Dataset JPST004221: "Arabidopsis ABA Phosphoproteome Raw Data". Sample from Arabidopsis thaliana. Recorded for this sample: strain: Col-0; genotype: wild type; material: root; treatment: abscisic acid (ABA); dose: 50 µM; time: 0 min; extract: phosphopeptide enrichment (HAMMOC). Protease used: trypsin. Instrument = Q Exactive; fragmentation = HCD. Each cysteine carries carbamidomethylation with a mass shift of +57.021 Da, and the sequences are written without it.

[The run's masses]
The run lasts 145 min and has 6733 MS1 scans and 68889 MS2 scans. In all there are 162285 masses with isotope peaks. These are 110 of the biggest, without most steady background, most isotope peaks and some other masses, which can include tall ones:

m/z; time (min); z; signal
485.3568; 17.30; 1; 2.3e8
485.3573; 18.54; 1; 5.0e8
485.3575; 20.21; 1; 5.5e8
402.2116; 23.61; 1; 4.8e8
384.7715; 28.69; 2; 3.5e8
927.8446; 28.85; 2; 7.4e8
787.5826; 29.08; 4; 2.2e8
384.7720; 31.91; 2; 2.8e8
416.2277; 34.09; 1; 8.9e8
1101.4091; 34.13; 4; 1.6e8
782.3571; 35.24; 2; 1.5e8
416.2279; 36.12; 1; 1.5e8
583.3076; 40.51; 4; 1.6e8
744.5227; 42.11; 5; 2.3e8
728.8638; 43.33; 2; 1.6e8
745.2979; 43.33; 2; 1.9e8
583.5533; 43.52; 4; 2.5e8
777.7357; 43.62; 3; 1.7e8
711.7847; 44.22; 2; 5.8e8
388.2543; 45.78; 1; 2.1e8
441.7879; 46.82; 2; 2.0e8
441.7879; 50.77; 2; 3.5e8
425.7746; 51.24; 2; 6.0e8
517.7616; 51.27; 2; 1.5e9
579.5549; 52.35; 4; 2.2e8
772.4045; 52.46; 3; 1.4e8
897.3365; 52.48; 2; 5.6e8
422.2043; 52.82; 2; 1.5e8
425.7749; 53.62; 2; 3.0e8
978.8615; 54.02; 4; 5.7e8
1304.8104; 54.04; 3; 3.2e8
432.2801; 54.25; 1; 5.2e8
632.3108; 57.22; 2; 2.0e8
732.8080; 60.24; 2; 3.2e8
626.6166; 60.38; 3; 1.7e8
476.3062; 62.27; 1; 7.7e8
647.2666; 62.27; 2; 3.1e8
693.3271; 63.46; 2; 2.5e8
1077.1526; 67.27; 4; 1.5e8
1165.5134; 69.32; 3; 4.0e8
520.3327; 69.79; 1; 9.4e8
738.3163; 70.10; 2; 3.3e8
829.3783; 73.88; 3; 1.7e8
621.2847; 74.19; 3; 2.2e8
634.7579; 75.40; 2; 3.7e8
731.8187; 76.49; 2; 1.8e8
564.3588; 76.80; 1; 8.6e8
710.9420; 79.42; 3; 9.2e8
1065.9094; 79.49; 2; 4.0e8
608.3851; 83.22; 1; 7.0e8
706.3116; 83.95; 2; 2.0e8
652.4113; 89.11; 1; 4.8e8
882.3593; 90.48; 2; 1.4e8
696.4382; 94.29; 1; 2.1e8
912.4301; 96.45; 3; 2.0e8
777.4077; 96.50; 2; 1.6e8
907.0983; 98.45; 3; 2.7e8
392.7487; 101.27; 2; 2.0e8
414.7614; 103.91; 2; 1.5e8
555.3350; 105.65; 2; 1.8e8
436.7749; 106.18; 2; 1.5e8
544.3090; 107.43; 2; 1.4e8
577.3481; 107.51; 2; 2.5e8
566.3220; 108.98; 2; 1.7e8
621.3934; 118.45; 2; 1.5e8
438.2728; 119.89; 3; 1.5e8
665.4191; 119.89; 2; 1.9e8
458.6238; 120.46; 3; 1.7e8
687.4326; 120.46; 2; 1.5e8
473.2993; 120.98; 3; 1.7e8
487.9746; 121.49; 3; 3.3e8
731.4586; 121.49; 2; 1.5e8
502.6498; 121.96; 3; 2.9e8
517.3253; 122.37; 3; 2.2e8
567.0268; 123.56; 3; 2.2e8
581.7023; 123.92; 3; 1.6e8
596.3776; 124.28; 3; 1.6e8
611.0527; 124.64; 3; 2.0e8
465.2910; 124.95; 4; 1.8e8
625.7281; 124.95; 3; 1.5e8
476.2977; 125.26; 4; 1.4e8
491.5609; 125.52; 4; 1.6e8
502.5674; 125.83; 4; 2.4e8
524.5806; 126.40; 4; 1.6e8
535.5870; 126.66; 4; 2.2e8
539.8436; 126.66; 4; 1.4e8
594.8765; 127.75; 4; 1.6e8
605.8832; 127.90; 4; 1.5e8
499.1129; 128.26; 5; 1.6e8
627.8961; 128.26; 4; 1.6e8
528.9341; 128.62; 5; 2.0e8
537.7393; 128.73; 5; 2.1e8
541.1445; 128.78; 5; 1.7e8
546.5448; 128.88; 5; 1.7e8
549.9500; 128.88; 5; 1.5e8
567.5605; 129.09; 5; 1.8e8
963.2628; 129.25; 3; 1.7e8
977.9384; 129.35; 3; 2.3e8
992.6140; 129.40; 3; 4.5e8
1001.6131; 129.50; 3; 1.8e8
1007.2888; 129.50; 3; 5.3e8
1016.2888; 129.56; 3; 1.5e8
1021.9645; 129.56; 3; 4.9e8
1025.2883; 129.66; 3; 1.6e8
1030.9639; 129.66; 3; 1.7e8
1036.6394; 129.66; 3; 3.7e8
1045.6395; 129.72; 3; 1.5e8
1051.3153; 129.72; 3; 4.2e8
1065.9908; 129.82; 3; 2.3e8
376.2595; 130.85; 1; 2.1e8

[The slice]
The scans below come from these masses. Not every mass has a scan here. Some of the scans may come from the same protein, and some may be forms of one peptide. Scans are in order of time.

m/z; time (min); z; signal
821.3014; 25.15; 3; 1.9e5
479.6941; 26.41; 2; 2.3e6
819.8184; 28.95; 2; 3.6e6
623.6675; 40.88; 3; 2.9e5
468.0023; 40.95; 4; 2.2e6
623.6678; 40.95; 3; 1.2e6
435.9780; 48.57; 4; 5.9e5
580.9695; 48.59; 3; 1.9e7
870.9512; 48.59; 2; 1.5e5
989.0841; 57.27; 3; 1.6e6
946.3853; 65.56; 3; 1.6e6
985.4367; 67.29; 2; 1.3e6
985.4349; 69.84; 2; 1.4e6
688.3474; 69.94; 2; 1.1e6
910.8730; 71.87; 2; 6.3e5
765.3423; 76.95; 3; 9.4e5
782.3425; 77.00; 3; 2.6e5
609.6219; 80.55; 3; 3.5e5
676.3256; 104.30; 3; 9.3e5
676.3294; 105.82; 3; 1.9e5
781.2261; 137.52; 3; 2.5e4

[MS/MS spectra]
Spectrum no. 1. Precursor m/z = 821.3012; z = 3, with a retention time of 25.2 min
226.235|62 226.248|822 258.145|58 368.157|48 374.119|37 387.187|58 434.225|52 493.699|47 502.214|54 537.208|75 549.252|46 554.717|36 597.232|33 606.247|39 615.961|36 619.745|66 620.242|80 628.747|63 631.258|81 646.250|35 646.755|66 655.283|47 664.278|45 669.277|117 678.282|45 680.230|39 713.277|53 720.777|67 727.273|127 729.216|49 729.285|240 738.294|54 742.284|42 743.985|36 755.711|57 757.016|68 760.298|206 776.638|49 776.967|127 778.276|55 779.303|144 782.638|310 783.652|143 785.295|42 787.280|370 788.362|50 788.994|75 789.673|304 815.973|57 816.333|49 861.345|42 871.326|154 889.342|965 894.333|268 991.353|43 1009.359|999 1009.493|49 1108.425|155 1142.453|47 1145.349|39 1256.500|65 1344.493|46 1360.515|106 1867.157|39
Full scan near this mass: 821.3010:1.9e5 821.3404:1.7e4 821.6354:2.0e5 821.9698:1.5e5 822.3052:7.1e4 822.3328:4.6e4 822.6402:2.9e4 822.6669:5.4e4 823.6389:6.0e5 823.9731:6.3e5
Match: KEEDEEEPSS[Phospho]NVDDDDDSAEK
Reliability: moderate
Close rivals: KEEDEEEPS[Phospho]SNVDDDDDSAEK - very weak
Source protein: WPP domain-interacting tail-anchored protein 1 (WIT1, Q8L7E5)
Ion assignments under the best match: 258.145: b(2); 374.119: int EED; 387.187: b(3); 434.225: y(4); 493.699: b(8)++; 502.214: b(4); 549.252: y(5); 554.717: y(10)++; 628.747: b(11)-H3PO4++; 631.258: b(5); 646.250: y(12)-H3PO4++; 664.278: y(6); 678.282: b(12)-H3PO4++; 680.230: int PSS[Phospho]NVD; 727.273: b(12)++; 738.294: y(14)-H3PO4++; 742.284: b(6)-H2O; 760.298: b(6); 778.276: y(14)-H2O++; 779.303: y(7); 787.280: y(14)++; 861.345: a(7); 871.326: b(7)-H2O; 889.342: b(7); 894.333: y(8); 991.353: y(9)-H2O; 1009.359: y(9); 1108.425: y(10); 1142.453: b(10)-H3PO4; 1256.500: b(11)-H3PO4

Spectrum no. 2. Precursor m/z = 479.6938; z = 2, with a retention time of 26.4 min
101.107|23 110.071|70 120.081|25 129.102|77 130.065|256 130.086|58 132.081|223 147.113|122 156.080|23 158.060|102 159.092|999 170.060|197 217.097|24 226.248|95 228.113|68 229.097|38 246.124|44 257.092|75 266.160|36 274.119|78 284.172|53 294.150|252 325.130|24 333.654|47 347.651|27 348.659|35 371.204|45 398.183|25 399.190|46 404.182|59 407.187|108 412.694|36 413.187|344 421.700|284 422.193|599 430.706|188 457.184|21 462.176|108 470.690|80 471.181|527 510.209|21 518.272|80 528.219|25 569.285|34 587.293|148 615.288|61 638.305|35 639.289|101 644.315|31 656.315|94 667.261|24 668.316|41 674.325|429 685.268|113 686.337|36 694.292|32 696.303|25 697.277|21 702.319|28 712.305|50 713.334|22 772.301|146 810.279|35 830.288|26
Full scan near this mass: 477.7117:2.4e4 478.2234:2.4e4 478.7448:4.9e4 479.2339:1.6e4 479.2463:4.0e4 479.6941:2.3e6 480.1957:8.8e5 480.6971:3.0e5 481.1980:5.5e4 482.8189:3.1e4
Match: WSS[Phospho]FSHK
Reliability: very strong
Source protein: Transcriptional regulator ATRX-like protein (At3g27350, F4IWH1)
Ion assignments: 101.107: imm(K); 110.071: imm(H); 120.081: imm(F); 129.102: y(1)-H2O; 130.086: y(1)-NH3; 147.113: y(1); 159.092: imm(W); 246.124: a(2); 266.160: y(2)-H2O; 274.119: b(2); 284.172: y(2); 294.150: y(5)-H3PO4++; 371.204: y(3); 430.706: precursor-H3PO4++; 470.690: precursor-H2O++; 471.181: precursor-NH3++; 518.272: y(4); 587.293: y(5)-H3PO4; 667.261: y(5)-H2O; 674.325: y(6)-H3PO4; 685.268: y(5); 772.301: y(6)

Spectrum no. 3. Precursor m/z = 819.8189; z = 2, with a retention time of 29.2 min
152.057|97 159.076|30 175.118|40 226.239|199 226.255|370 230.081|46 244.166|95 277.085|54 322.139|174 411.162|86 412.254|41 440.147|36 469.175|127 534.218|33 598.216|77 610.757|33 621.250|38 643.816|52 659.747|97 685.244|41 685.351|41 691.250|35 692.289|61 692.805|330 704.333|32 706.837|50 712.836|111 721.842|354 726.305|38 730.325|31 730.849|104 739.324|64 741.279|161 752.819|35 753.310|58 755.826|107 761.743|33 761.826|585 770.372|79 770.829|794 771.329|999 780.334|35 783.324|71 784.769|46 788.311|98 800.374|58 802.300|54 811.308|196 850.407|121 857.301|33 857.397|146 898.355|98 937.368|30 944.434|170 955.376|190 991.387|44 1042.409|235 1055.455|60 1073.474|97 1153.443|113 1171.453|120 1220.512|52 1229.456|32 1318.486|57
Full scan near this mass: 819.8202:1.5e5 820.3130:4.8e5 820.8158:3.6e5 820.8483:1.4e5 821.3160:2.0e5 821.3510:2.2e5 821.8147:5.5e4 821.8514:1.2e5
Match: TGYM[Oxidation]ESGNGSEVS[Phospho]PK
Reliability: very strong
Source protein: WPP domain-interacting tail-anchored protein 1 (WIT1, Q8L7E5)
Ion assignments: 159.076: b(2); 244.166: y(2); 322.139: b(3); 411.162: y(3); 412.254: y(4)-H3PO4; 440.147: int YM[Oxidation]E; 469.175: b(4); 534.218: b(5)-CH4SO; 598.216: b(5); 621.250: b(6)-CH4SO; 685.244: b(6); 685.351: y(7)-H3PO4; 726.305: y(6); 770.829: precursor-H3PO4++; 771.329: precursor-H3PO4++ isotope; 783.324: y(7); 811.308: precursor-NH3++; 937.368: y(9)-NH3; 1153.443: y(11)-NH3

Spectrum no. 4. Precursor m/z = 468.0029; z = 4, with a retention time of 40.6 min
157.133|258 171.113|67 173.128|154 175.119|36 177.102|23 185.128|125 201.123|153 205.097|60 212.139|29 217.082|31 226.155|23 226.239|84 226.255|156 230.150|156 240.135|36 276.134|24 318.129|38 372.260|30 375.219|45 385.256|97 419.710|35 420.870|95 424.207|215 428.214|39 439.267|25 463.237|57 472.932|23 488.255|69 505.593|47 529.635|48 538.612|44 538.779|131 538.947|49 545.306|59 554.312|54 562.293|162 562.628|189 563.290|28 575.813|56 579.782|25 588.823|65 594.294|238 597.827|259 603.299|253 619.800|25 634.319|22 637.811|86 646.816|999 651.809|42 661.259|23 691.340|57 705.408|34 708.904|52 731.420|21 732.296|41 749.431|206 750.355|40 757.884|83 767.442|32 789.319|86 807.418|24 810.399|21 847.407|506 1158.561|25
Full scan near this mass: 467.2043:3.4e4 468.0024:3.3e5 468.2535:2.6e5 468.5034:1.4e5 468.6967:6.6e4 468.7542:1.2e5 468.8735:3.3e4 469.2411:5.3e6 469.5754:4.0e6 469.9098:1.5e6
Match: ALAVVEKPIEEHT[Phospho]PKK
Reliability: strong
Source protein: Remorin (DBP, O80837)
Ion assignments: 157.133: a(2); 185.128: b(2); 372.260: y(3); 505.593: y(12)+++; 538.612: y(13)+++; 538.947: y(13)+++ isotope; 562.293: y(14)+++; 562.628: y(14)+++ isotope; 579.782: y(9)++; 757.884: y(12)++; 807.418: y(13)++; 1158.561: y(9)

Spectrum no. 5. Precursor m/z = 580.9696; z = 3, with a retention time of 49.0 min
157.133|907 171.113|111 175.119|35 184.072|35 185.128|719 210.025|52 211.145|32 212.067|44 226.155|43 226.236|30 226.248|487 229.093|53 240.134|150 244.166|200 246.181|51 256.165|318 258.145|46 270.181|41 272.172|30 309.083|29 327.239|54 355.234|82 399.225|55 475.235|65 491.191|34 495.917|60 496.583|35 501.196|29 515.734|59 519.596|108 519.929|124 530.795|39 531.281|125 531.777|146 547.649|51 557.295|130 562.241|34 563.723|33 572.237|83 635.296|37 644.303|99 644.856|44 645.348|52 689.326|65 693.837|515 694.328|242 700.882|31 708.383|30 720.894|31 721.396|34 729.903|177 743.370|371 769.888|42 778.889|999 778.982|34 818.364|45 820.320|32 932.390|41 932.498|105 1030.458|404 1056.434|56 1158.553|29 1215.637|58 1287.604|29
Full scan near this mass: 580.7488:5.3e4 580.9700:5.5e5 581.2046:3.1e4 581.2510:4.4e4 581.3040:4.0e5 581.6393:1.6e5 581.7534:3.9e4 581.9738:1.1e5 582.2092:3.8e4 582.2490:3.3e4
Relative to scan 4, this peptide measures about 128.10 Da lighter. The peaks in common include scan 4's b(2). Moved by the same mass, divided by the ion's charge: that scan's y(3) to 244.166 (y(2) here), y(9) to 1030.458 (y(8) here), y(9)++ to 515.734 (y(8)++ here), y(12)++ to 693.837 (y(11)++ here), y(13)++ to 743.370 (y(12)++ here).
Match: ALAVVEKPIEEHT[Phospho]PK
Reliability: very strong
Source protein: Remorin (DBP, O80837)
Ion assignments: 157.133: a(2); 171.113: int AV; 185.128: b(2); 211.145: int PI; 226.155: y(2)-H2O; 240.134: int EK-H2O; 244.166: y(2); 256.165: b(3); 258.145: int EK; 270.181: int AVV; 327.239: a(4); 355.234: b(4); 399.225: int AVVE; 495.917: y(12)+++; 515.734: y(8)++; 519.596: y(13)+++; 519.929: y(13)+++ isotope; 530.795: y(9)-H3PO4++; 562.241: y(4); 635.296: y(10)-H2O++; 644.303: y(10)++; 693.837: y(11)++; 729.903: y(13)-H3PO4++; 743.370: y(12)++; 769.888: y(13)-H2O++; 778.889: y(13)++; 820.320: y(6); 1030.458: y(8); 1158.553: y(9); 1287.604: y(10)

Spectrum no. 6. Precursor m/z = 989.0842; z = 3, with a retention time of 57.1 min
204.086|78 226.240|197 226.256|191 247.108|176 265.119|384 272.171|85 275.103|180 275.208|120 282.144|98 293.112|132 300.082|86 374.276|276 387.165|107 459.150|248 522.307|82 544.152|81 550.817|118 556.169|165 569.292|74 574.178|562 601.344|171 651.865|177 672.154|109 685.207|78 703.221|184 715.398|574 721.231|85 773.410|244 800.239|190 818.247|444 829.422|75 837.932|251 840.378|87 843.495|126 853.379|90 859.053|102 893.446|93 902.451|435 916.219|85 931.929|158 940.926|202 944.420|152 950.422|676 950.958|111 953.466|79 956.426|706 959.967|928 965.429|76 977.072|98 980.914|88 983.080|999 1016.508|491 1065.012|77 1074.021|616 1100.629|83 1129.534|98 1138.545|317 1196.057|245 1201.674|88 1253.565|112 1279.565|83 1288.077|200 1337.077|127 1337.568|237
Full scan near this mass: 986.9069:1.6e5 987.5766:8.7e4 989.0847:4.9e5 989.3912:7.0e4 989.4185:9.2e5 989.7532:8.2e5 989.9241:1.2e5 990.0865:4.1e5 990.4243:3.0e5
Match: EYS[Phospho]DDEDLDEENETTGSLKPEDVKK
Reliability: very strong
Source protein: Basic leucine zipper 10 (BZIP10, O22763)
Ion assignments: 265.119: a(2); 275.103: b(2)-H2O; 275.208: y(2); 293.112: b(2); 374.276: y(3); 522.307: y(9)++; 550.817: y(10)++; 569.292: int PEDVK; 601.344: y(11)++; 651.865: y(12)++; 672.154: b(5)-H2O; 715.398: y(6); 721.231: b(6)-H3PO4; 773.410: y(14)++; 829.422: y(15)-NH3++; 837.932: y(15)++; 843.495: y(7); 893.446: y(16)-H2O++; 902.451: y(16)++; 916.219: b(7)-H2O; 950.958: y(17)-H2O++; 956.426: precursor-H3PO4+++; 959.967: y(17)++; 983.080: precursor-H2O+++; 1016.508: y(18)++; 1065.012: y(19)-H2O++; 1074.021: y(19)++; 1100.629: y(10); 1129.534: y(20)-H2O++; 1138.545: y(20)++; 1196.057: y(21)++; 1201.674: y(11); 1253.565: y(22)++; 1288.077: y(23)-H3PO4++; 1337.077: y(23)++; 1337.568: y(23)++ isotope

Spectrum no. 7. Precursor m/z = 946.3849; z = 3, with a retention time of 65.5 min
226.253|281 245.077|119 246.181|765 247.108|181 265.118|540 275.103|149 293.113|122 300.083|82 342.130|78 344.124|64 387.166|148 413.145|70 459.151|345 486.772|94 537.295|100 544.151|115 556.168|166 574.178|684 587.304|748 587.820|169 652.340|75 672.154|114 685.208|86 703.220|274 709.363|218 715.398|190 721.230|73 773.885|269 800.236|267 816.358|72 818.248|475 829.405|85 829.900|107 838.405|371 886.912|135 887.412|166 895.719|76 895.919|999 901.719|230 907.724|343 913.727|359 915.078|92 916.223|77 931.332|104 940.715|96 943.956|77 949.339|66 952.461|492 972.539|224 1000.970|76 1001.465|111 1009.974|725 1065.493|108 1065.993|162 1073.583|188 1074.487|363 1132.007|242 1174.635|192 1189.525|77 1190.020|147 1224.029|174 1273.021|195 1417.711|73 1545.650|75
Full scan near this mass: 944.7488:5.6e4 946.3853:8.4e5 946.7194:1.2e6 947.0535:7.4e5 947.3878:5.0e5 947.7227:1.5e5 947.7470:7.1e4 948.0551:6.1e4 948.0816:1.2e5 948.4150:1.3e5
Against scan 6, this peptide measures about 128.10 Da lighter. The peaks in common include that scan's b(2). Shifted by that mass, divided by the ion's charge: scan 6's y(3) to 246.181 (y(2) here), y(6) to 587.304 (y(5) here), y(7) to 715.398 (y(6) here), y(10) to 972.539 (y(9) here), y(10)++ to 486.772 (y(9)++ here).
Match: EYS[Phospho]DDEDLDEENETTGSLKPEDVK
Reliability: very strong
Source protein: Basic leucine zipper 10 (BZIP10, O22763)
Ion assignments: 245.077: int DE; 246.181: y(2); 265.118: a(2); 275.103: b(2)-H2O; 293.113: b(2); 342.130: int PED; 486.772: y(9)++; 537.295: y(10)++; 587.304: y(5); 587.820: y(11)++; 652.340: y(12)++; 672.154: b(5)-H2O; 709.363: y(13)++; 715.398: y(6); 721.230: b(6)-H3PO4; 773.885: y(14)++; 829.405: y(15)-H2O++; 829.900: y(15)-H2O++ isotope; 838.405: y(15)++; 886.912: y(16)-H2O++; 887.412: y(16)-NH3++; 895.919: y(16)++; 913.727: precursor-H3PO4+++; 916.223: b(7)-H2O; 940.715: precursor-NH3+++; 949.339: b(8)-H3PO4; 952.461: y(17)++; 972.539: y(9); 1000.970: y(18)-H2O++; 1001.465: y(18)-NH3++; 1009.974: y(18)++; 1065.493: y(19)-H2O++; 1065.993: y(19)-H2O++ isotope; 1073.583: y(10); 1074.487: y(19)++; 1132.007: y(20)++; 1174.635: y(11); 1189.525: y(21)++; 1190.020: y(21)++ isotope; 1224.029: y(22)-H3PO4++; 1273.021: y(22)++; 1417.711: y(13)

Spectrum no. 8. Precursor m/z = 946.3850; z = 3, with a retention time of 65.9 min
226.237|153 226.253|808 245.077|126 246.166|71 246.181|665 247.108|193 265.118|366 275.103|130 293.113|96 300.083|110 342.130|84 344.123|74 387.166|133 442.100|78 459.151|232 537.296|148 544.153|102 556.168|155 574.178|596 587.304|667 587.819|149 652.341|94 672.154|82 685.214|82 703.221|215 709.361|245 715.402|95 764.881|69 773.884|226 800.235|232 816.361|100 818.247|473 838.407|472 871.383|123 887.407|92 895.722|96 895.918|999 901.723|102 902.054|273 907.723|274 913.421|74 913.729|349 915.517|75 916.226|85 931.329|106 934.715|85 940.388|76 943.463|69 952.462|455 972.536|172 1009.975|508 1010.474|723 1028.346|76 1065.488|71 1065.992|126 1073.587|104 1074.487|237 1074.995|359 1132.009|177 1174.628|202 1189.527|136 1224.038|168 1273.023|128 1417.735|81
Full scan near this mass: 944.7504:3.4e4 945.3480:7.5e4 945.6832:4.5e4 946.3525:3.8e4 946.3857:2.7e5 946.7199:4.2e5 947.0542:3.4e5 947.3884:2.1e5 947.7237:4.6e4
The same precursor as scan 7 and at about the same time. Recurring here: scan 7's y(15)++, y(16)++, y(17)++, y(18)++, y(19)++, y(20)++, y(21)++ and y(22)++.
Match: EYS[Phospho]DDEDLDEENETTGSLKPEDVK
Reliability: very strong
Source protein: Basic leucine zipper 10 (BZIP10, O22763)
Ion assignments: 245.077: int DE; 246.181: y(2); 265.118: a(2); 275.103: b(2)-H2O; 293.113: b(2); 342.130: int PED; 442.100: b(3)-H2O; 537.296: y(10)++; 587.304: y(5); 587.819: y(11)++; 652.341: y(12)++; 672.154: b(5)-H2O; 709.361: y(13)++; 715.402: y(6); 764.881: y(14)-H2O++; 773.884: y(14)++; 838.407: y(15)++; 887.407: y(16)-NH3++; 895.918: y(16)++; 913.729: precursor-H3PO4+++; 915.517: y(8); 916.226: b(7)-H2O; 940.388: precursor-H2O+++; 943.463: y(17)-H2O++; 952.462: y(17)++; 972.536: y(9); 1009.975: y(18)++; 1010.474: y(18)++ isotope; 1065.488: y(19)-H2O++; 1065.992: y(19)-NH3++; 1073.587: y(10); 1074.487: y(19)++; 1074.995: y(19)++ isotope; 1132.009: y(20)++; 1174.628: y(11); 1189.527: y(21)++; 1224.038: y(22)-H3PO4++; 1273.023: y(22)++

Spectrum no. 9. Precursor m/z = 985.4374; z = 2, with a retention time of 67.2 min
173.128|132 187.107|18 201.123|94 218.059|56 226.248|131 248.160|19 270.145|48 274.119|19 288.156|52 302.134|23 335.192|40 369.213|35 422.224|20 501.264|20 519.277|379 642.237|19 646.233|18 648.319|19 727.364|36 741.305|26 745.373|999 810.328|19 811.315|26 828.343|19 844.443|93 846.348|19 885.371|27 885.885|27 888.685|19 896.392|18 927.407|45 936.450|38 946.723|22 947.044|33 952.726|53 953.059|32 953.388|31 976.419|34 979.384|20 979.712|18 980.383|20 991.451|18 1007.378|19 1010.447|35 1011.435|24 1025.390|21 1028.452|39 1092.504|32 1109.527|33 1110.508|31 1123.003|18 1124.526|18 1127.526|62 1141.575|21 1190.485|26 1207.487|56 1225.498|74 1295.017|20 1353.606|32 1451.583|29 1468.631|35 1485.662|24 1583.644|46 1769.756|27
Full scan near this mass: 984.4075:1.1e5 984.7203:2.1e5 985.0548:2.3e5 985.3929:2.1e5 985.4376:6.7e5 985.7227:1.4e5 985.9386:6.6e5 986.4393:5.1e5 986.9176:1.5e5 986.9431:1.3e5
Match: TVSVDDNDS[Phospho]LVPEPSSTK
Reliability: very strong
Source protein: WPP domain-interacting tail-anchored protein 1 (WIT1, Q8L7E5)
Ion assignments: 173.128: a(2); 187.107: int VS; 201.123: b(2); 248.160: y(2); 270.145: b(3)-H2O; 288.156: b(3); 302.134: int SVD; 335.192: y(3); 369.213: b(4)-H2O; 422.224: y(4); 501.264: y(5)-H2O; 519.277: y(5); 648.319: y(6); 727.364: y(7)-H2O; 745.373: y(7); 828.343: b(8)-H2O; 844.443: y(8); 846.348: b(8); 885.371: y(16)++; 936.450: precursor-H3PO4++; 1028.452: b(10)-H3PO4; 1124.526: y(10); 1127.526: b(11)-H3PO4; 1141.575: y(11)-H3PO4; 1207.487: b(11)-H2O; 1225.498: b(11); 1353.606: y(12); 1451.583: b(13); 1468.631: y(13); 1485.662: y(14)-H3PO4; 1583.644: y(14); 1769.756: y(16)

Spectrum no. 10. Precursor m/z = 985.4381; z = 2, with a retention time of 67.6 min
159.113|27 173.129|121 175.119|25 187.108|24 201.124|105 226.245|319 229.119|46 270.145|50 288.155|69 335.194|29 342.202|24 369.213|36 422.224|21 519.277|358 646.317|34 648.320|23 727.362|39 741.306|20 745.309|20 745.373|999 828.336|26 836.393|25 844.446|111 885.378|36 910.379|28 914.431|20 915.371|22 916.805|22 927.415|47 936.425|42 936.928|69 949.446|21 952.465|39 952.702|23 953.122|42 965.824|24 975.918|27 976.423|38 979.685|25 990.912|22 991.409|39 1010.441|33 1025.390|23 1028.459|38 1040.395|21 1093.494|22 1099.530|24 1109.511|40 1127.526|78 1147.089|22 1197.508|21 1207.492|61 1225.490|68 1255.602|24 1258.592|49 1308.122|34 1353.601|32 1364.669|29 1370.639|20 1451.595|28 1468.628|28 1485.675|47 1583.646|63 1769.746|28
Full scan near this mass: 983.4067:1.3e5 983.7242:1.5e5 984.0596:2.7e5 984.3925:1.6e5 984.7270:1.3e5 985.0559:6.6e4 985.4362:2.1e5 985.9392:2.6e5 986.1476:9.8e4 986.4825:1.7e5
The same precursor as scan 9 and at about the same time. The peaks in common include scan 9's y(6), y(7), y(8), y(12), y(13), y(14), y(16) and y(16)++.
Match: TVSVDDNDS[Phospho]LVPEPSSTK
Reliability: very strong
Source protein: WPP domain-interacting tail-anchored protein 1 (WIT1, Q8L7E5)
Ion assignments: 159.113: int VS-CO; 173.129: a(2); 187.108: int VS; 201.124: b(2); 270.145: b(3)-H2O; 288.155: b(3); 335.194: y(3); 369.213: b(4)-H2O; 422.224: y(4); 519.277: y(5); 648.320: y(6); 727.362: y(7)-H2O; 745.373: y(7); 828.336: b(8)-H2O; 836.393: y(16)-H3PO4++; 844.446: y(8); 885.378: y(16)++; 915.371: b(9)-H3PO4; 976.423: precursor-H2O++; 1028.459: b(10)-H3PO4; 1127.526: b(11)-H3PO4; 1197.508: a(11); 1207.492: b(11)-H2O; 1225.490: b(11); 1353.601: y(12); 1370.639: y(13)-H3PO4; 1451.595: b(13); 1468.628: y(13); 1485.675: y(14)-H3PO4; 1583.646: y(14); 1769.746: y(16)

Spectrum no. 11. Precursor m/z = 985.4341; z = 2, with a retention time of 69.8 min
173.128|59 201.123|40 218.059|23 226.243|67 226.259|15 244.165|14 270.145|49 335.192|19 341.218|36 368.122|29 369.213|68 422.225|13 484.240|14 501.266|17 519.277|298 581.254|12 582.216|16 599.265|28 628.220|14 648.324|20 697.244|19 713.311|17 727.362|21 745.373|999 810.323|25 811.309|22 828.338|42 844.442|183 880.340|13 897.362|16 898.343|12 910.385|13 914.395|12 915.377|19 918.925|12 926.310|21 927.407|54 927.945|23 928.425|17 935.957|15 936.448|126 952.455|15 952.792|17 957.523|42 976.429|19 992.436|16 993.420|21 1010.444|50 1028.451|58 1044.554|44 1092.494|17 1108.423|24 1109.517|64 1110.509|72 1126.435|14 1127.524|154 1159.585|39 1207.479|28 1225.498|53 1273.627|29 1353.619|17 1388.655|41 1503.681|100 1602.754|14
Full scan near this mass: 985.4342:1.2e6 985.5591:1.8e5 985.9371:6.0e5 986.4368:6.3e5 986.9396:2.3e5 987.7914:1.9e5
The same precursor as scan 9, but 3 min later. A modification may sit on another residue here, which would move the fragments between the two sites. Recurring here: that scan's b(2), b(11), y(3), y(4), y(5), y(6), y(7) and y(8).
Match: TVS[Phospho]VDDNDSLVPEPSSTK
Reliability: strong
Close rivals: T[Phospho]VSVDDNDSLVPEPSSTK - very weak
Source protein: WPP domain-interacting tail-anchored protein 1 (WIT1, Q8L7E5)
Ion assignments under the best match: 173.128: a(2); 201.123: b(2); 270.145: b(3)-H3PO4; 335.192: y(3); 368.122: b(3); 369.213: b(4)-H3PO4; 422.225: y(4); 484.240: b(5)-H3PO4; 501.266: y(5)-H2O; 519.277: y(5); 582.216: b(5); 599.265: b(6)-H3PO4; 648.324: y(6); 697.244: b(6); 713.311: b(7)-H3PO4; 727.362: y(7)-H2O; 745.373: y(7); 828.338: b(8)-H3PO4; 844.442: y(8); 915.377: b(9)-H3PO4; 926.310: b(8); 936.448: precursor-H3PO4++; 957.523: y(9); 976.429: precursor-H2O++; 1028.451: b(10)-H3PO4; 1044.554: y(10); 1108.423: b(10)-H2O; 1126.435: b(10); 1127.524: b(11)-H3PO4; 1159.585: y(11); 1207.479: b(11)-H2O; 1225.498: b(11); 1273.627: y(12); 1353.619: b(13)-H3PO4; 1388.655: y(13); 1503.681: y(14); 1602.754: y(15)

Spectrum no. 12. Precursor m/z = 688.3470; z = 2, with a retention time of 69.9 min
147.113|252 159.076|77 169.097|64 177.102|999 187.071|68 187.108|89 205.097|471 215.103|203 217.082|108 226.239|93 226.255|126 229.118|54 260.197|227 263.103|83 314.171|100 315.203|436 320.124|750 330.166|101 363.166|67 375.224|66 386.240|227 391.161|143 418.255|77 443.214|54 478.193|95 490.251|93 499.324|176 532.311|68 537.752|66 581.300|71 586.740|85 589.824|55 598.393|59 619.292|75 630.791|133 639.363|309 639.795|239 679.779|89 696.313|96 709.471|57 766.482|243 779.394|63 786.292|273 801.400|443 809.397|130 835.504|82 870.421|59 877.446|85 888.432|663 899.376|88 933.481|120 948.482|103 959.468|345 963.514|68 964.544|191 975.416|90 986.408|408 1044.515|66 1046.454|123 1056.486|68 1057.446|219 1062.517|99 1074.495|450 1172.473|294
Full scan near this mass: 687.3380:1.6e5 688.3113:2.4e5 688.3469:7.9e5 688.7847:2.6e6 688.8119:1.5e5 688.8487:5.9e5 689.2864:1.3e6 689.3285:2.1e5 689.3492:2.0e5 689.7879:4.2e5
Match: VDVES[Phospho]PAVLAPAK
Reliability: very strong
Source protein: Remorin (DBP, O80837)
Ion assignments: 147.113: y(1); 187.108: a(2); 215.103: b(2); 314.171: b(3); 315.203: y(3); 386.240: y(4); 418.255: y(9)-H3PO4++; 443.214: b(4); 499.324: y(5); 532.311: y(11)-H3PO4++; 581.300: y(11)++; 589.824: y(12)-H3PO4++; 598.393: y(6); 639.363: precursor-H3PO4++; 766.482: y(8); 779.394: b(8)-H3PO4; 835.504: y(9)-H3PO4; 933.481: y(9); 963.514: b(10)-H3PO4; 964.544: y(10)-H3PO4; 1044.515: y(10)-H2O; 1062.517: y(10)

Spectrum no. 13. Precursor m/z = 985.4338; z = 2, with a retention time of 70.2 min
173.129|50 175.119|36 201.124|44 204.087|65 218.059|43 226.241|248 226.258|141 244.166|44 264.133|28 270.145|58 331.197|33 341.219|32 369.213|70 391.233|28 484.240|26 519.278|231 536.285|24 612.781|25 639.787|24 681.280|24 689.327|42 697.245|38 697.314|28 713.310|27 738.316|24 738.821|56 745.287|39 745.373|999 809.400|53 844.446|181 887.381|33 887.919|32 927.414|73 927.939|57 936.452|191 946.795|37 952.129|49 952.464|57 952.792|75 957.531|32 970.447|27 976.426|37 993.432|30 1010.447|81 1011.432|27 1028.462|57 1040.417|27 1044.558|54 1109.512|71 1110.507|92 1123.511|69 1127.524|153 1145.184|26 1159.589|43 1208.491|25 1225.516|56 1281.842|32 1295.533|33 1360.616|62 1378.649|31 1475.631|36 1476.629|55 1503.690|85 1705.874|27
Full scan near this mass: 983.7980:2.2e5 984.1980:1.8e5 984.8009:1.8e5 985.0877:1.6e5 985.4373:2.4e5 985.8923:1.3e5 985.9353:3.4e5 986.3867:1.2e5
The same precursor as scan 11 and at about the same time. Shared peaks include that scan's b(11), y(5), y(7), y(8), y(9), y(10), y(11) and y(14).
Match: TVS[Phospho]VDDNDSLVPEPSSTK
Reliability: strong
Close rivals: T[Phospho]VSVDDNDSLVPEPSSTK - very weak
Source protein: WPP domain-interacting tail-anchored protein 1 (WIT1, Q8L7E5)
Ion assignments under the best match: 173.129: a(2); 201.124: b(2); 270.145: b(3)-H3PO4; 369.213: b(4)-H3PO4; 484.240: b(5)-H3PO4; 519.278: y(5); 697.245: b(6); 713.310: b(7)-H3PO4; 745.373: y(7); 844.446: y(8); 936.452: precursor-H3PO4++; 957.531: y(9); 976.426: precursor-H2O++; 1028.462: b(10)-H3PO4; 1044.558: y(10); 1127.524: b(11)-H3PO4; 1159.589: y(11); 1208.491: b(11)-NH3; 1225.516: b(11); 1503.690: y(14)

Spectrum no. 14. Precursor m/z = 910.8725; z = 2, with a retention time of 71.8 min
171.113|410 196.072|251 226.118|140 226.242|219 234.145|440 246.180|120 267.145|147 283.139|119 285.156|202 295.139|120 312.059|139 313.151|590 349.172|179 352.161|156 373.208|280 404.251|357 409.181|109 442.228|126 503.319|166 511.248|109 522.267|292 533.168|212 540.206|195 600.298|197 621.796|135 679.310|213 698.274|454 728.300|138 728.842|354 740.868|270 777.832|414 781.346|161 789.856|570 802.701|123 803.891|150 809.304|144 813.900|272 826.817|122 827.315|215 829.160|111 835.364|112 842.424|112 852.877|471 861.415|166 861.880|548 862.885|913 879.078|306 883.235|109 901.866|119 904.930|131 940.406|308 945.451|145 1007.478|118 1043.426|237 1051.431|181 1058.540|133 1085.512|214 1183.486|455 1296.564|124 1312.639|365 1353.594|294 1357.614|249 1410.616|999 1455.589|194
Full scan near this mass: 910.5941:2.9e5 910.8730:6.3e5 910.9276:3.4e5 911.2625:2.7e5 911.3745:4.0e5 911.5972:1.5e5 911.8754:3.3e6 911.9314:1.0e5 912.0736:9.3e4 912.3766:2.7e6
Match: GSS[Phospho]VGGLDQLESAS[Phospho]PEK
Reliability: moderate
Close rivals: GS[Phospho]SVGGLDQLESAS[Phospho]PEK - very weak
Source protein: Transcription factor GTE9 (GTE9, Q93YS6)
Ion assignments under the best match: 171.113: int GL; 312.059: b(3); 313.151: b(4)-H3PO4; 373.208: y(3); 442.228: y(4)-H3PO4; 540.206: y(4); 600.298: y(6)-H3PO4; 698.274: y(6); 789.856: y(15)-H3PO4++; 809.304: y(7)-H2O; 827.315: y(7); 842.424: y(8)-H3PO4; 861.880: precursor-H3PO4++; 901.866: precursor-H2O++; 940.406: y(8); 1051.431: y(9)-NH3; 1085.512: y(10)-H3PO4; 1183.486: y(10); 1296.564: y(11); 1312.639: y(13)-H3PO4; 1353.594: y(12); 1410.616: y(13)

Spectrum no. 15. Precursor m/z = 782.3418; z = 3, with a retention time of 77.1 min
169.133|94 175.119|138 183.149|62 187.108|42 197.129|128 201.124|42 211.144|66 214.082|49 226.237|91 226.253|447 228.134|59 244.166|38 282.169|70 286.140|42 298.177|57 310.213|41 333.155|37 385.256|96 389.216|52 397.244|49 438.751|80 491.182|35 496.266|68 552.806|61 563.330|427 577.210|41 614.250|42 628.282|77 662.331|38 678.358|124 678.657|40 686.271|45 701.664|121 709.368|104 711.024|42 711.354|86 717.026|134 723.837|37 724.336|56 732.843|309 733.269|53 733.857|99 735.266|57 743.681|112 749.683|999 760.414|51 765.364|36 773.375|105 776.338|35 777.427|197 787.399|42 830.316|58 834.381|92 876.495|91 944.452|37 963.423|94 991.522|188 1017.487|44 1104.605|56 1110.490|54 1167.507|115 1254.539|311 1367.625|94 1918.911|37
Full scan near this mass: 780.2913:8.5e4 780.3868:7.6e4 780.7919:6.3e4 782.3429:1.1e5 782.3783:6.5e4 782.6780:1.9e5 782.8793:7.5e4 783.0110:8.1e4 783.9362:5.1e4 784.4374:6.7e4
Match: SGS[Phospho]FSKSS[Phospho]PSELDVVDPYKR
Reliability: weak
Close rivals: S[Phospho]GSFSKSS[Phospho]PSELDVVDPYKR - very weak; SGS[Phospho]FSKS[Phospho]SPSELDVVDPYKR - very weak; S[Phospho]GSFSKS[Phospho]SPSELDVVDPYKR - very weak
Source protein: Protein NRT1/ PTR FAMILY 2.13 (NPF2.13, Q8RX77)
Ion assignments under the best match: 175.119: y(1); 214.082: b(3)-H3PO4; 282.169: y(4)++; 389.216: y(6)++; 438.751: y(7)++; 496.266: y(8)++; 552.806: y(9)++; 563.330: y(4); 678.358: y(5); 678.657: y(17)+++; 686.271: b(13)-H3PO4++; 709.368: y(12)++; 735.266: b(13)++; 749.683: precursor-H3PO4+++; 776.338: precursor-H2O+++; 777.427: y(6); 787.399: y(14)-H3PO4++; 830.316: b(8)-H3PO4; 876.495: y(7); 991.522: y(8); 1017.487: y(17)++; 1104.605: y(9)

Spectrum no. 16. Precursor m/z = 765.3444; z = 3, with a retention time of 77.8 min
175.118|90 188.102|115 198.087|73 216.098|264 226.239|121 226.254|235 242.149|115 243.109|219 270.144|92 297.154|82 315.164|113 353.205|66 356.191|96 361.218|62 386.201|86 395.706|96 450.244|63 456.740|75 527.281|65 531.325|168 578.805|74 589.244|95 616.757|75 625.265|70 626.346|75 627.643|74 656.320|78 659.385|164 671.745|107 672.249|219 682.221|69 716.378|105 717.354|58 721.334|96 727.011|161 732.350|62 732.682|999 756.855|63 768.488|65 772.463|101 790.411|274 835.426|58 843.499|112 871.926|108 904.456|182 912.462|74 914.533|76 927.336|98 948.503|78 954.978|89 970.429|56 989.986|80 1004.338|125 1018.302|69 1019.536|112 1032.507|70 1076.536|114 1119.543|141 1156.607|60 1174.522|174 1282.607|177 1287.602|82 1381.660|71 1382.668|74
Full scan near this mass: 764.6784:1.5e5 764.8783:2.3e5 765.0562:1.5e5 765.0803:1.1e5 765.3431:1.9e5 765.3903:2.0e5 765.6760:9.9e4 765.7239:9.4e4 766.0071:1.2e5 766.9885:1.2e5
Match: NDSHEENTIHALS[Phospho]QSISFGK
Reliability: very weak
Close rivals: NDSHEENTIHALSQS[Phospho]ISFGK - very weak; NDSHEENTIHALSQSIS[Phospho]FGK - very weak
Source protein: Transcriptional regulator ATRX-like protein (At3g27350, F4IWH1)
Ion assignments under the best match: 578.805: y(11)-H3PO4++; 589.244: b(10)++; 732.682: precursor-H3PO4+++; 835.426: y(8)-H3PO4; 871.926: y(16)-H3PO4++; 927.336: b(8); 948.503: y(9)-H3PO4; 1019.536: y(10)-H3PO4; 1156.607: y(11)-H3PO4

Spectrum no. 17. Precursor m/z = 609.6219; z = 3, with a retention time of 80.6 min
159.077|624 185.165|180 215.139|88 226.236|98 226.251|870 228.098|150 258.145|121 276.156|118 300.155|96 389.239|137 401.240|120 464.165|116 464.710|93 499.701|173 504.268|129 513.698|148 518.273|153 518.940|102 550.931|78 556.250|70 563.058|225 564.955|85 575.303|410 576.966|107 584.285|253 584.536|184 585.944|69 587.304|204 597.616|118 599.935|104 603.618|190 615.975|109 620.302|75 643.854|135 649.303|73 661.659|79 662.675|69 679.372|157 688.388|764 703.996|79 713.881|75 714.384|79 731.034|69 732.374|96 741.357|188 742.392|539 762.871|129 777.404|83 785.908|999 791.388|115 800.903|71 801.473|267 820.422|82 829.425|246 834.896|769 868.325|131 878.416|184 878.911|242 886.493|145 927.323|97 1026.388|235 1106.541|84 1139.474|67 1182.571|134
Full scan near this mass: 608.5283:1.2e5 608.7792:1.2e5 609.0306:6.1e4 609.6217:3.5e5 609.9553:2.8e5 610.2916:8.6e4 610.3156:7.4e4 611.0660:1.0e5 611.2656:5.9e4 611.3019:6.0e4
Match: ASSGS[Phospho]ADRDVILADLEK
Reliability: very strong
Source protein: Remorin (DBP, O80837)
Ion assignments: 159.077: b(2); 228.098: b(3)-H2O; 258.145: y(2)-H2O; 276.156: y(2); 300.155: int LAD; 389.239: y(3); 401.240: y(7)++; 464.165: b(9)++; 464.710: b(10)-H3PO4++; 504.268: y(4); 513.698: b(10)++; 575.303: y(5); 576.966: precursor-H3PO4+++; 585.944: y(16)+++; 603.618: precursor-H2O+++; 643.854: y(11)++; 679.372: y(12)++; 688.388: y(6); 713.881: y(13)-H3PO4++; 714.384: y(13)-H3PO4++ isotope; 742.392: y(14)-H3PO4++; 762.871: y(13)++; 785.908: y(15)-H3PO4++; 791.388: y(14)++; 801.473: y(7); 829.425: y(16)-H3PO4++; 834.896: y(15)++; 878.416: y(16)++; 878.911: y(16)++ isotope; 927.323: b(9); 1026.388: b(10); 1139.474: b(11)

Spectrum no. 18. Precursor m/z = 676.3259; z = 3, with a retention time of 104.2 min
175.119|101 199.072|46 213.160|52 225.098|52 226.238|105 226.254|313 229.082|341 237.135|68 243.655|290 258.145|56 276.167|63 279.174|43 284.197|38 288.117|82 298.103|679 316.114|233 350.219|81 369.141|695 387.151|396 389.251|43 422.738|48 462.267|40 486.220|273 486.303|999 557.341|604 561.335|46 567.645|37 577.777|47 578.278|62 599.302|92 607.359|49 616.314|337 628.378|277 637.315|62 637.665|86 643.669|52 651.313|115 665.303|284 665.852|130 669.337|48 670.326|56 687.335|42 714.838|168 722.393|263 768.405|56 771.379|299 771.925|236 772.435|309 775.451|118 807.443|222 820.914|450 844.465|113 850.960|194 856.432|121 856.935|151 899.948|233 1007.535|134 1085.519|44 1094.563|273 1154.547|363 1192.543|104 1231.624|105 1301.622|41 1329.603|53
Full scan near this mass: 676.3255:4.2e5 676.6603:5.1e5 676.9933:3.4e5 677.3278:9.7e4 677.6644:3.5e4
Match: [Acetyl]-GESAVLVHSYS[Phospho]FAAPITR
Reliability: very strong
Source protein: Transcriptional regulator ATRX-like protein (At3g27350, F4IWH1)
Ion assignments: 175.119: y(1); 213.160: int VL; 225.098: int HS; 229.082: b(2); 237.135: int VH; 243.655: y(4)++; 258.145: int SAV; 276.167: y(2); 279.174: y(5)++; 284.197: int AVL; 288.117: a(3); 298.103: b(3)-H2O; 316.114: b(3); 350.219: int LVH; 369.141: b(4)-H2O; 387.151: b(4); 389.251: y(3); 422.738: y(8)-H3PO4++; 486.220: b(5); 486.303: y(4); 557.341: y(5); 577.777: b(11)-H3PO4++; 578.278: b(11)-H3PO4++ isotope; 599.302: b(6); 616.314: y(11)-H3PO4++; 628.378: y(6); 643.669: precursor-H3PO4+++; 651.313: b(12)-H3PO4++; 665.303: y(11)++; 665.852: y(12)-H3PO4++; 670.326: precursor-H2O+++; 714.838: y(12)++; 722.393: y(13)-H3PO4++; 771.379: y(13)++; 771.925: y(14)-H3PO4++; 775.451: y(7); 807.443: y(15)-H3PO4++; 820.914: y(14)++; 844.465: y(8)-H3PO4; 850.960: y(16)-H3PO4++; 856.432: y(15)++; 856.935: y(15)++ isotope; 899.948: y(16)++; 1007.535: y(9)-H3PO4; 1085.519: b(10); 1094.563: y(10)-H3PO4; 1154.547: b(11)-H3PO4; 1192.543: y(10); 1231.624: y(11)-H3PO4; 1301.622: b(12)-H3PO4; 1329.603: y(11)

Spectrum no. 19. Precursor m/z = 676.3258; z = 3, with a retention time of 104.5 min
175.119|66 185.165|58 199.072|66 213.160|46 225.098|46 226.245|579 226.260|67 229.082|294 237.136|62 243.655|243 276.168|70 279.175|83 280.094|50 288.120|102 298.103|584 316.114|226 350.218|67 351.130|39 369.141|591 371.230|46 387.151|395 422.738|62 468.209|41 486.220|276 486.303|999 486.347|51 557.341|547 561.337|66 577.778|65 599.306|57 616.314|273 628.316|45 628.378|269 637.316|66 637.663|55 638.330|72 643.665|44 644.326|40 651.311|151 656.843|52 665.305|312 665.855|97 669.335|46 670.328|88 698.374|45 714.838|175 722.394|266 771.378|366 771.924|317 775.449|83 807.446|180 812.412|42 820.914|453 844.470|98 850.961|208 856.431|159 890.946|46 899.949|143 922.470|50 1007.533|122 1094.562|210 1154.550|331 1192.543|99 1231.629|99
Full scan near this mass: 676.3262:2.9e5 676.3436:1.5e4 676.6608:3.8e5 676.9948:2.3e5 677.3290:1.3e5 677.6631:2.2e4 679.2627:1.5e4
The same precursor as scan 18 and at about the same time. Shared peaks include that scan's y(7), y(10), y(11)++, y(12)++, y(13)++, y(14)++, y(15)++ and y(16)++.
Match: [Acetyl]-GESAVLVHSYS[Phospho]FAAPITR
Reliability: very strong
Source protein: Transcriptional regulator ATRX-like protein (At3g27350, F4IWH1)
Ion assignments: 175.119: y(1); 185.165: int VL-CO; 213.160: int VL; 225.098: int HS; 229.082: b(2); 237.136: int VH; 243.655: y(4)++; 276.168: y(2); 279.175: y(5)++; 288.120: a(3); 298.103: b(3)-H2O; 316.114: b(3); 350.218: int LVH; 369.141: b(4)-H2O; 371.230: int SAVL; 387.151: b(4); 422.738: y(8)-H3PO4++; 468.209: b(5)-H2O; 486.220: b(5); 486.303: y(4); 557.341: y(5); 577.778: b(11)-H3PO4++; 599.306: b(6); 616.314: y(11)-H3PO4++; 628.378: y(6); 643.665: precursor-H3PO4+++; 651.311: b(12)-H3PO4++; 665.305: y(11)++; 665.855: y(12)-H3PO4++; 670.328: precursor-H2O+++; 698.374: b(7); 714.838: y(12)++; 722.394: y(13)-H3PO4++; 771.378: y(13)++; 771.924: y(14)-H3PO4++; 775.449: y(7); 807.446: y(15)-H3PO4++; 820.914: y(14)++; 844.470: y(8)-H3PO4; 850.961: y(16)-H3PO4++; 856.431: y(15)++; 890.946: y(16)-H2O++; 899.949: y(16)++; 922.470: b(9); 1007.533: y(9)-H3PO4; 1094.562: y(10)-H3PO4; 1154.550: b(11)-H3PO4; 1192.543: y(10); 1231.629: y(11)-H3PO4

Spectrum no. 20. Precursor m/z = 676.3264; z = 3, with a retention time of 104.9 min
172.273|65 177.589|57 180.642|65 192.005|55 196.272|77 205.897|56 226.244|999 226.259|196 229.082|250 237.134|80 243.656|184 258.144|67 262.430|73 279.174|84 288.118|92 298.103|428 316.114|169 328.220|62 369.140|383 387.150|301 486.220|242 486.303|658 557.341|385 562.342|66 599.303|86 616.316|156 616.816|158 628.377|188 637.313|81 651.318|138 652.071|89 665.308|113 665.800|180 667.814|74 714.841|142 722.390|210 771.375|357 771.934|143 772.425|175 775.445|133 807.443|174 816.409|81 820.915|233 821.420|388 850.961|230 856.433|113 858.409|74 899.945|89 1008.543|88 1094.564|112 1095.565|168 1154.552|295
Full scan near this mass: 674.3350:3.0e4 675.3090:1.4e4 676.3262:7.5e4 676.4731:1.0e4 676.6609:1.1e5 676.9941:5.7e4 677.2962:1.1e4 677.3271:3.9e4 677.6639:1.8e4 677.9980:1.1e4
The same precursor as scan 18. Recurring here: that scan's y(6), y(7), y(11)++, y(12)++, y(13)++, y(14)++, y(15)++ and y(16)++.
Match: [Acetyl]-GESAVLVHSYS[Phospho]FAAPITR
Reliability: weak
Close rivals: [Acetyl]-GESAVLVHS[Phospho]YSFAAPITR - weak
Source protein: Transcriptional regulator ATRX-like protein (At3g27350, F4IWH1)
Ion assignments under the best match: 229.082: b(2); 237.134: int VH; 243.656: y(4)++; 258.144: int SAV; 279.174: y(5)++; 288.118: a(3); 298.103: b(3)-H2O; 316.114: b(3); 369.140: b(4)-H2O; 387.150: b(4); 486.220: b(5); 486.303: y(4); 557.341: y(5); 599.303: b(6); 616.316: y(11)-H3PO4++; 616.816: y(11)-H3PO4++ isotope; 628.377: y(6); 651.318: b(12)-H3PO4++; 665.308: y(11)++; 714.841: y(12)++; 722.390: y(13)-H3PO4++; 771.375: y(13)++; 775.445: y(7); 807.443: y(15)-H3PO4++; 820.915: y(14)++; 821.420: y(14)++ isotope; 850.961: y(16)-H3PO4++; 856.433: y(15)++; 899.945: y(16)++; 1094.564: y(10)-H3PO4; 1154.552: b(11)-H3PO4

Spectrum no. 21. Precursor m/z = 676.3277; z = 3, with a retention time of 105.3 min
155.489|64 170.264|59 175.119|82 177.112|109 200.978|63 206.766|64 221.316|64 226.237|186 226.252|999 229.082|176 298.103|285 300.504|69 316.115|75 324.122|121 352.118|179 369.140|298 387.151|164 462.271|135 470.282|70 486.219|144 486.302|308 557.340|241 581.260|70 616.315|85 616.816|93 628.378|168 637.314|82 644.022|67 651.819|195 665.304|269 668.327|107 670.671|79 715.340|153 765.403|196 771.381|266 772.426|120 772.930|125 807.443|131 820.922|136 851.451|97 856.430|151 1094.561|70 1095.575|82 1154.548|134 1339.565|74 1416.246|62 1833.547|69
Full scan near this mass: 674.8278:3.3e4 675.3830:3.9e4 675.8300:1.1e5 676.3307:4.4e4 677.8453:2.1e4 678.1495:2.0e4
Same precursor as scan 18. The peaks in common include that scan's y(1), y(4), y(5), y(6), y(11)++, y(13)++, y(14)++ and y(15)++.
Match: [Acetyl]-GESAVLVHSYS[Phospho]FAAPITR
Reliability: weak
Close rivals: [Acetyl]-GESAVLVHS[Phospho]YSFAAPITR - weak
Source protein: Transcriptional regulator ATRX-like protein (At3g27350, F4IWH1)
Ion assignments under the best match: 175.119: y(1); 229.082: b(2); 298.103: b(3)-H2O; 316.115: b(3); 369.140: b(4)-H2O; 387.151: b(4); 486.219: b(5); 486.302: y(4); 557.340: y(5); 616.315: y(11)-H3PO4++; 616.816: y(11)-H3PO4++ isotope; 628.378: y(6); 665.304: y(11)++; 771.381: y(13)++; 807.443: y(15)-H3PO4++; 820.922: y(14)++; 856.430: y(15)++; 1094.561: y(10)-H3PO4; 1154.548: b(11)-H3PO4

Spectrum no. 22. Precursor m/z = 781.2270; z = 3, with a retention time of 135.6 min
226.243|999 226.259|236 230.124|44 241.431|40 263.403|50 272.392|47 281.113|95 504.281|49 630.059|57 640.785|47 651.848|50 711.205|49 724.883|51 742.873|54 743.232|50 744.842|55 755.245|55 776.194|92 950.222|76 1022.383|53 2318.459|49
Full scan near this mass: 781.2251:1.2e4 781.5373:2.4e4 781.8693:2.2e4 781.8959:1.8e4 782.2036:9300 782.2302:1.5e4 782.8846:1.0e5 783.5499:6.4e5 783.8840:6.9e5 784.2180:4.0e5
Match: unknown

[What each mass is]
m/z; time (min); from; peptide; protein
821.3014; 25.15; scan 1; KEEDEEEPSS[Phospho]NVDDDDDSAEK (site uncertain); WIT1
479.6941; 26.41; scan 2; WSS[Phospho]FSHK; Transcriptional regulator ATRX-like protein (F4IWH1)
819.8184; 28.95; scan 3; TGYM[Oxidation]ESGNGSEVS[Phospho]PK; WIT1
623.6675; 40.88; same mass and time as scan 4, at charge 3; ALAVVEKPIEEHT[Phospho]PKK; DBP
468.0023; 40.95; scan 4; ALAVVEKPIEEHT[Phospho]PKK; DBP
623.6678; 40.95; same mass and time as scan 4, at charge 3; ALAVVEKPIEEHT[Phospho]PKK; DBP
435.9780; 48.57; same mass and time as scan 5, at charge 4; ALAVVEKPIEEHT[Phospho]PK; DBP
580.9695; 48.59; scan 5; ALAVVEKPIEEHT[Phospho]PK; DBP
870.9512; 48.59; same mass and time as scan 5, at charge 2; ALAVVEKPIEEHT[Phospho]PK; DBP
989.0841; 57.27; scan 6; EYS[Phospho]DDEDLDEENETTGSLKPEDVKK; BZIP10
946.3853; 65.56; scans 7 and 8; EYS[Phospho]DDEDLDEENETTGSLKPEDVK; BZIP10
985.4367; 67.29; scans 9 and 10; TVSVDDNDS[Phospho]LVPEPSSTK; WIT1
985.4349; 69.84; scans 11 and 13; TVS[Phospho]VDDNDSLVPEPSSTK (site uncertain); WIT1
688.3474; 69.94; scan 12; VDVES[Phospho]PAVLAPAK; DBP
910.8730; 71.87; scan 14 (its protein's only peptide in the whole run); GSS[Phospho]VGGLDQLESAS[Phospho]PEK (site uncertain); GTE9 (rests on one peptide)
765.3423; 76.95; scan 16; NDSHEENTIHALS[Phospho]QSISFGK (site uncertain); Transcriptional regulator ATRX-like protein (F4IWH1)
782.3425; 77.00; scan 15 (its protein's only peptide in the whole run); SGS[Phospho]FSKSS[Phospho]PSELDVVDPYKR (site uncertain); NPF2.13 (rests on one peptide)
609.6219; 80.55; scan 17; ASSGS[Phospho]ADRDVILADLEK; DBP
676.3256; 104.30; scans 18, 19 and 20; [Acetyl]-GESAVLVHSYS[Phospho]FAAPITR; Transcriptional regulator ATRX-like protein (F4IWH1)
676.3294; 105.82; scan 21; [Acetyl]-GESAVLVHSYS[Phospho]FAAPITR (site uncertain); Transcriptional regulator ATRX-like protein (F4IWH1)
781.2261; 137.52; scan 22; no label; -

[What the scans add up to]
- Scans 1, 3, 9, 10, 11 and 13: 3 peptides of WPP domain-interacting tail-anchored protein 1 (WIT1, Q8L7E5). These scans cover residues 10-27, 90-110 and 617-631 of its 703 residues.
- Scans 2, 16, 18, 19, 20 and 21: 3 peptides of Transcriptional regulator ATRX-like protein (At3g27350, F4IWH1). These scans cover residues 2-39 and 50-56 of its 319 residues.
- Scans 4, 5, 12 and 17: 4 peptides of Remorin (DBP, O80837). These scans cover residues 10-22 and 46-78 of its 190 residues.
- Scans 6, 7 and 8: 2 peptides of Basic leucine zipper 10 (BZIP10, O22763). These scans cover residues 194-218 of its 411 residues.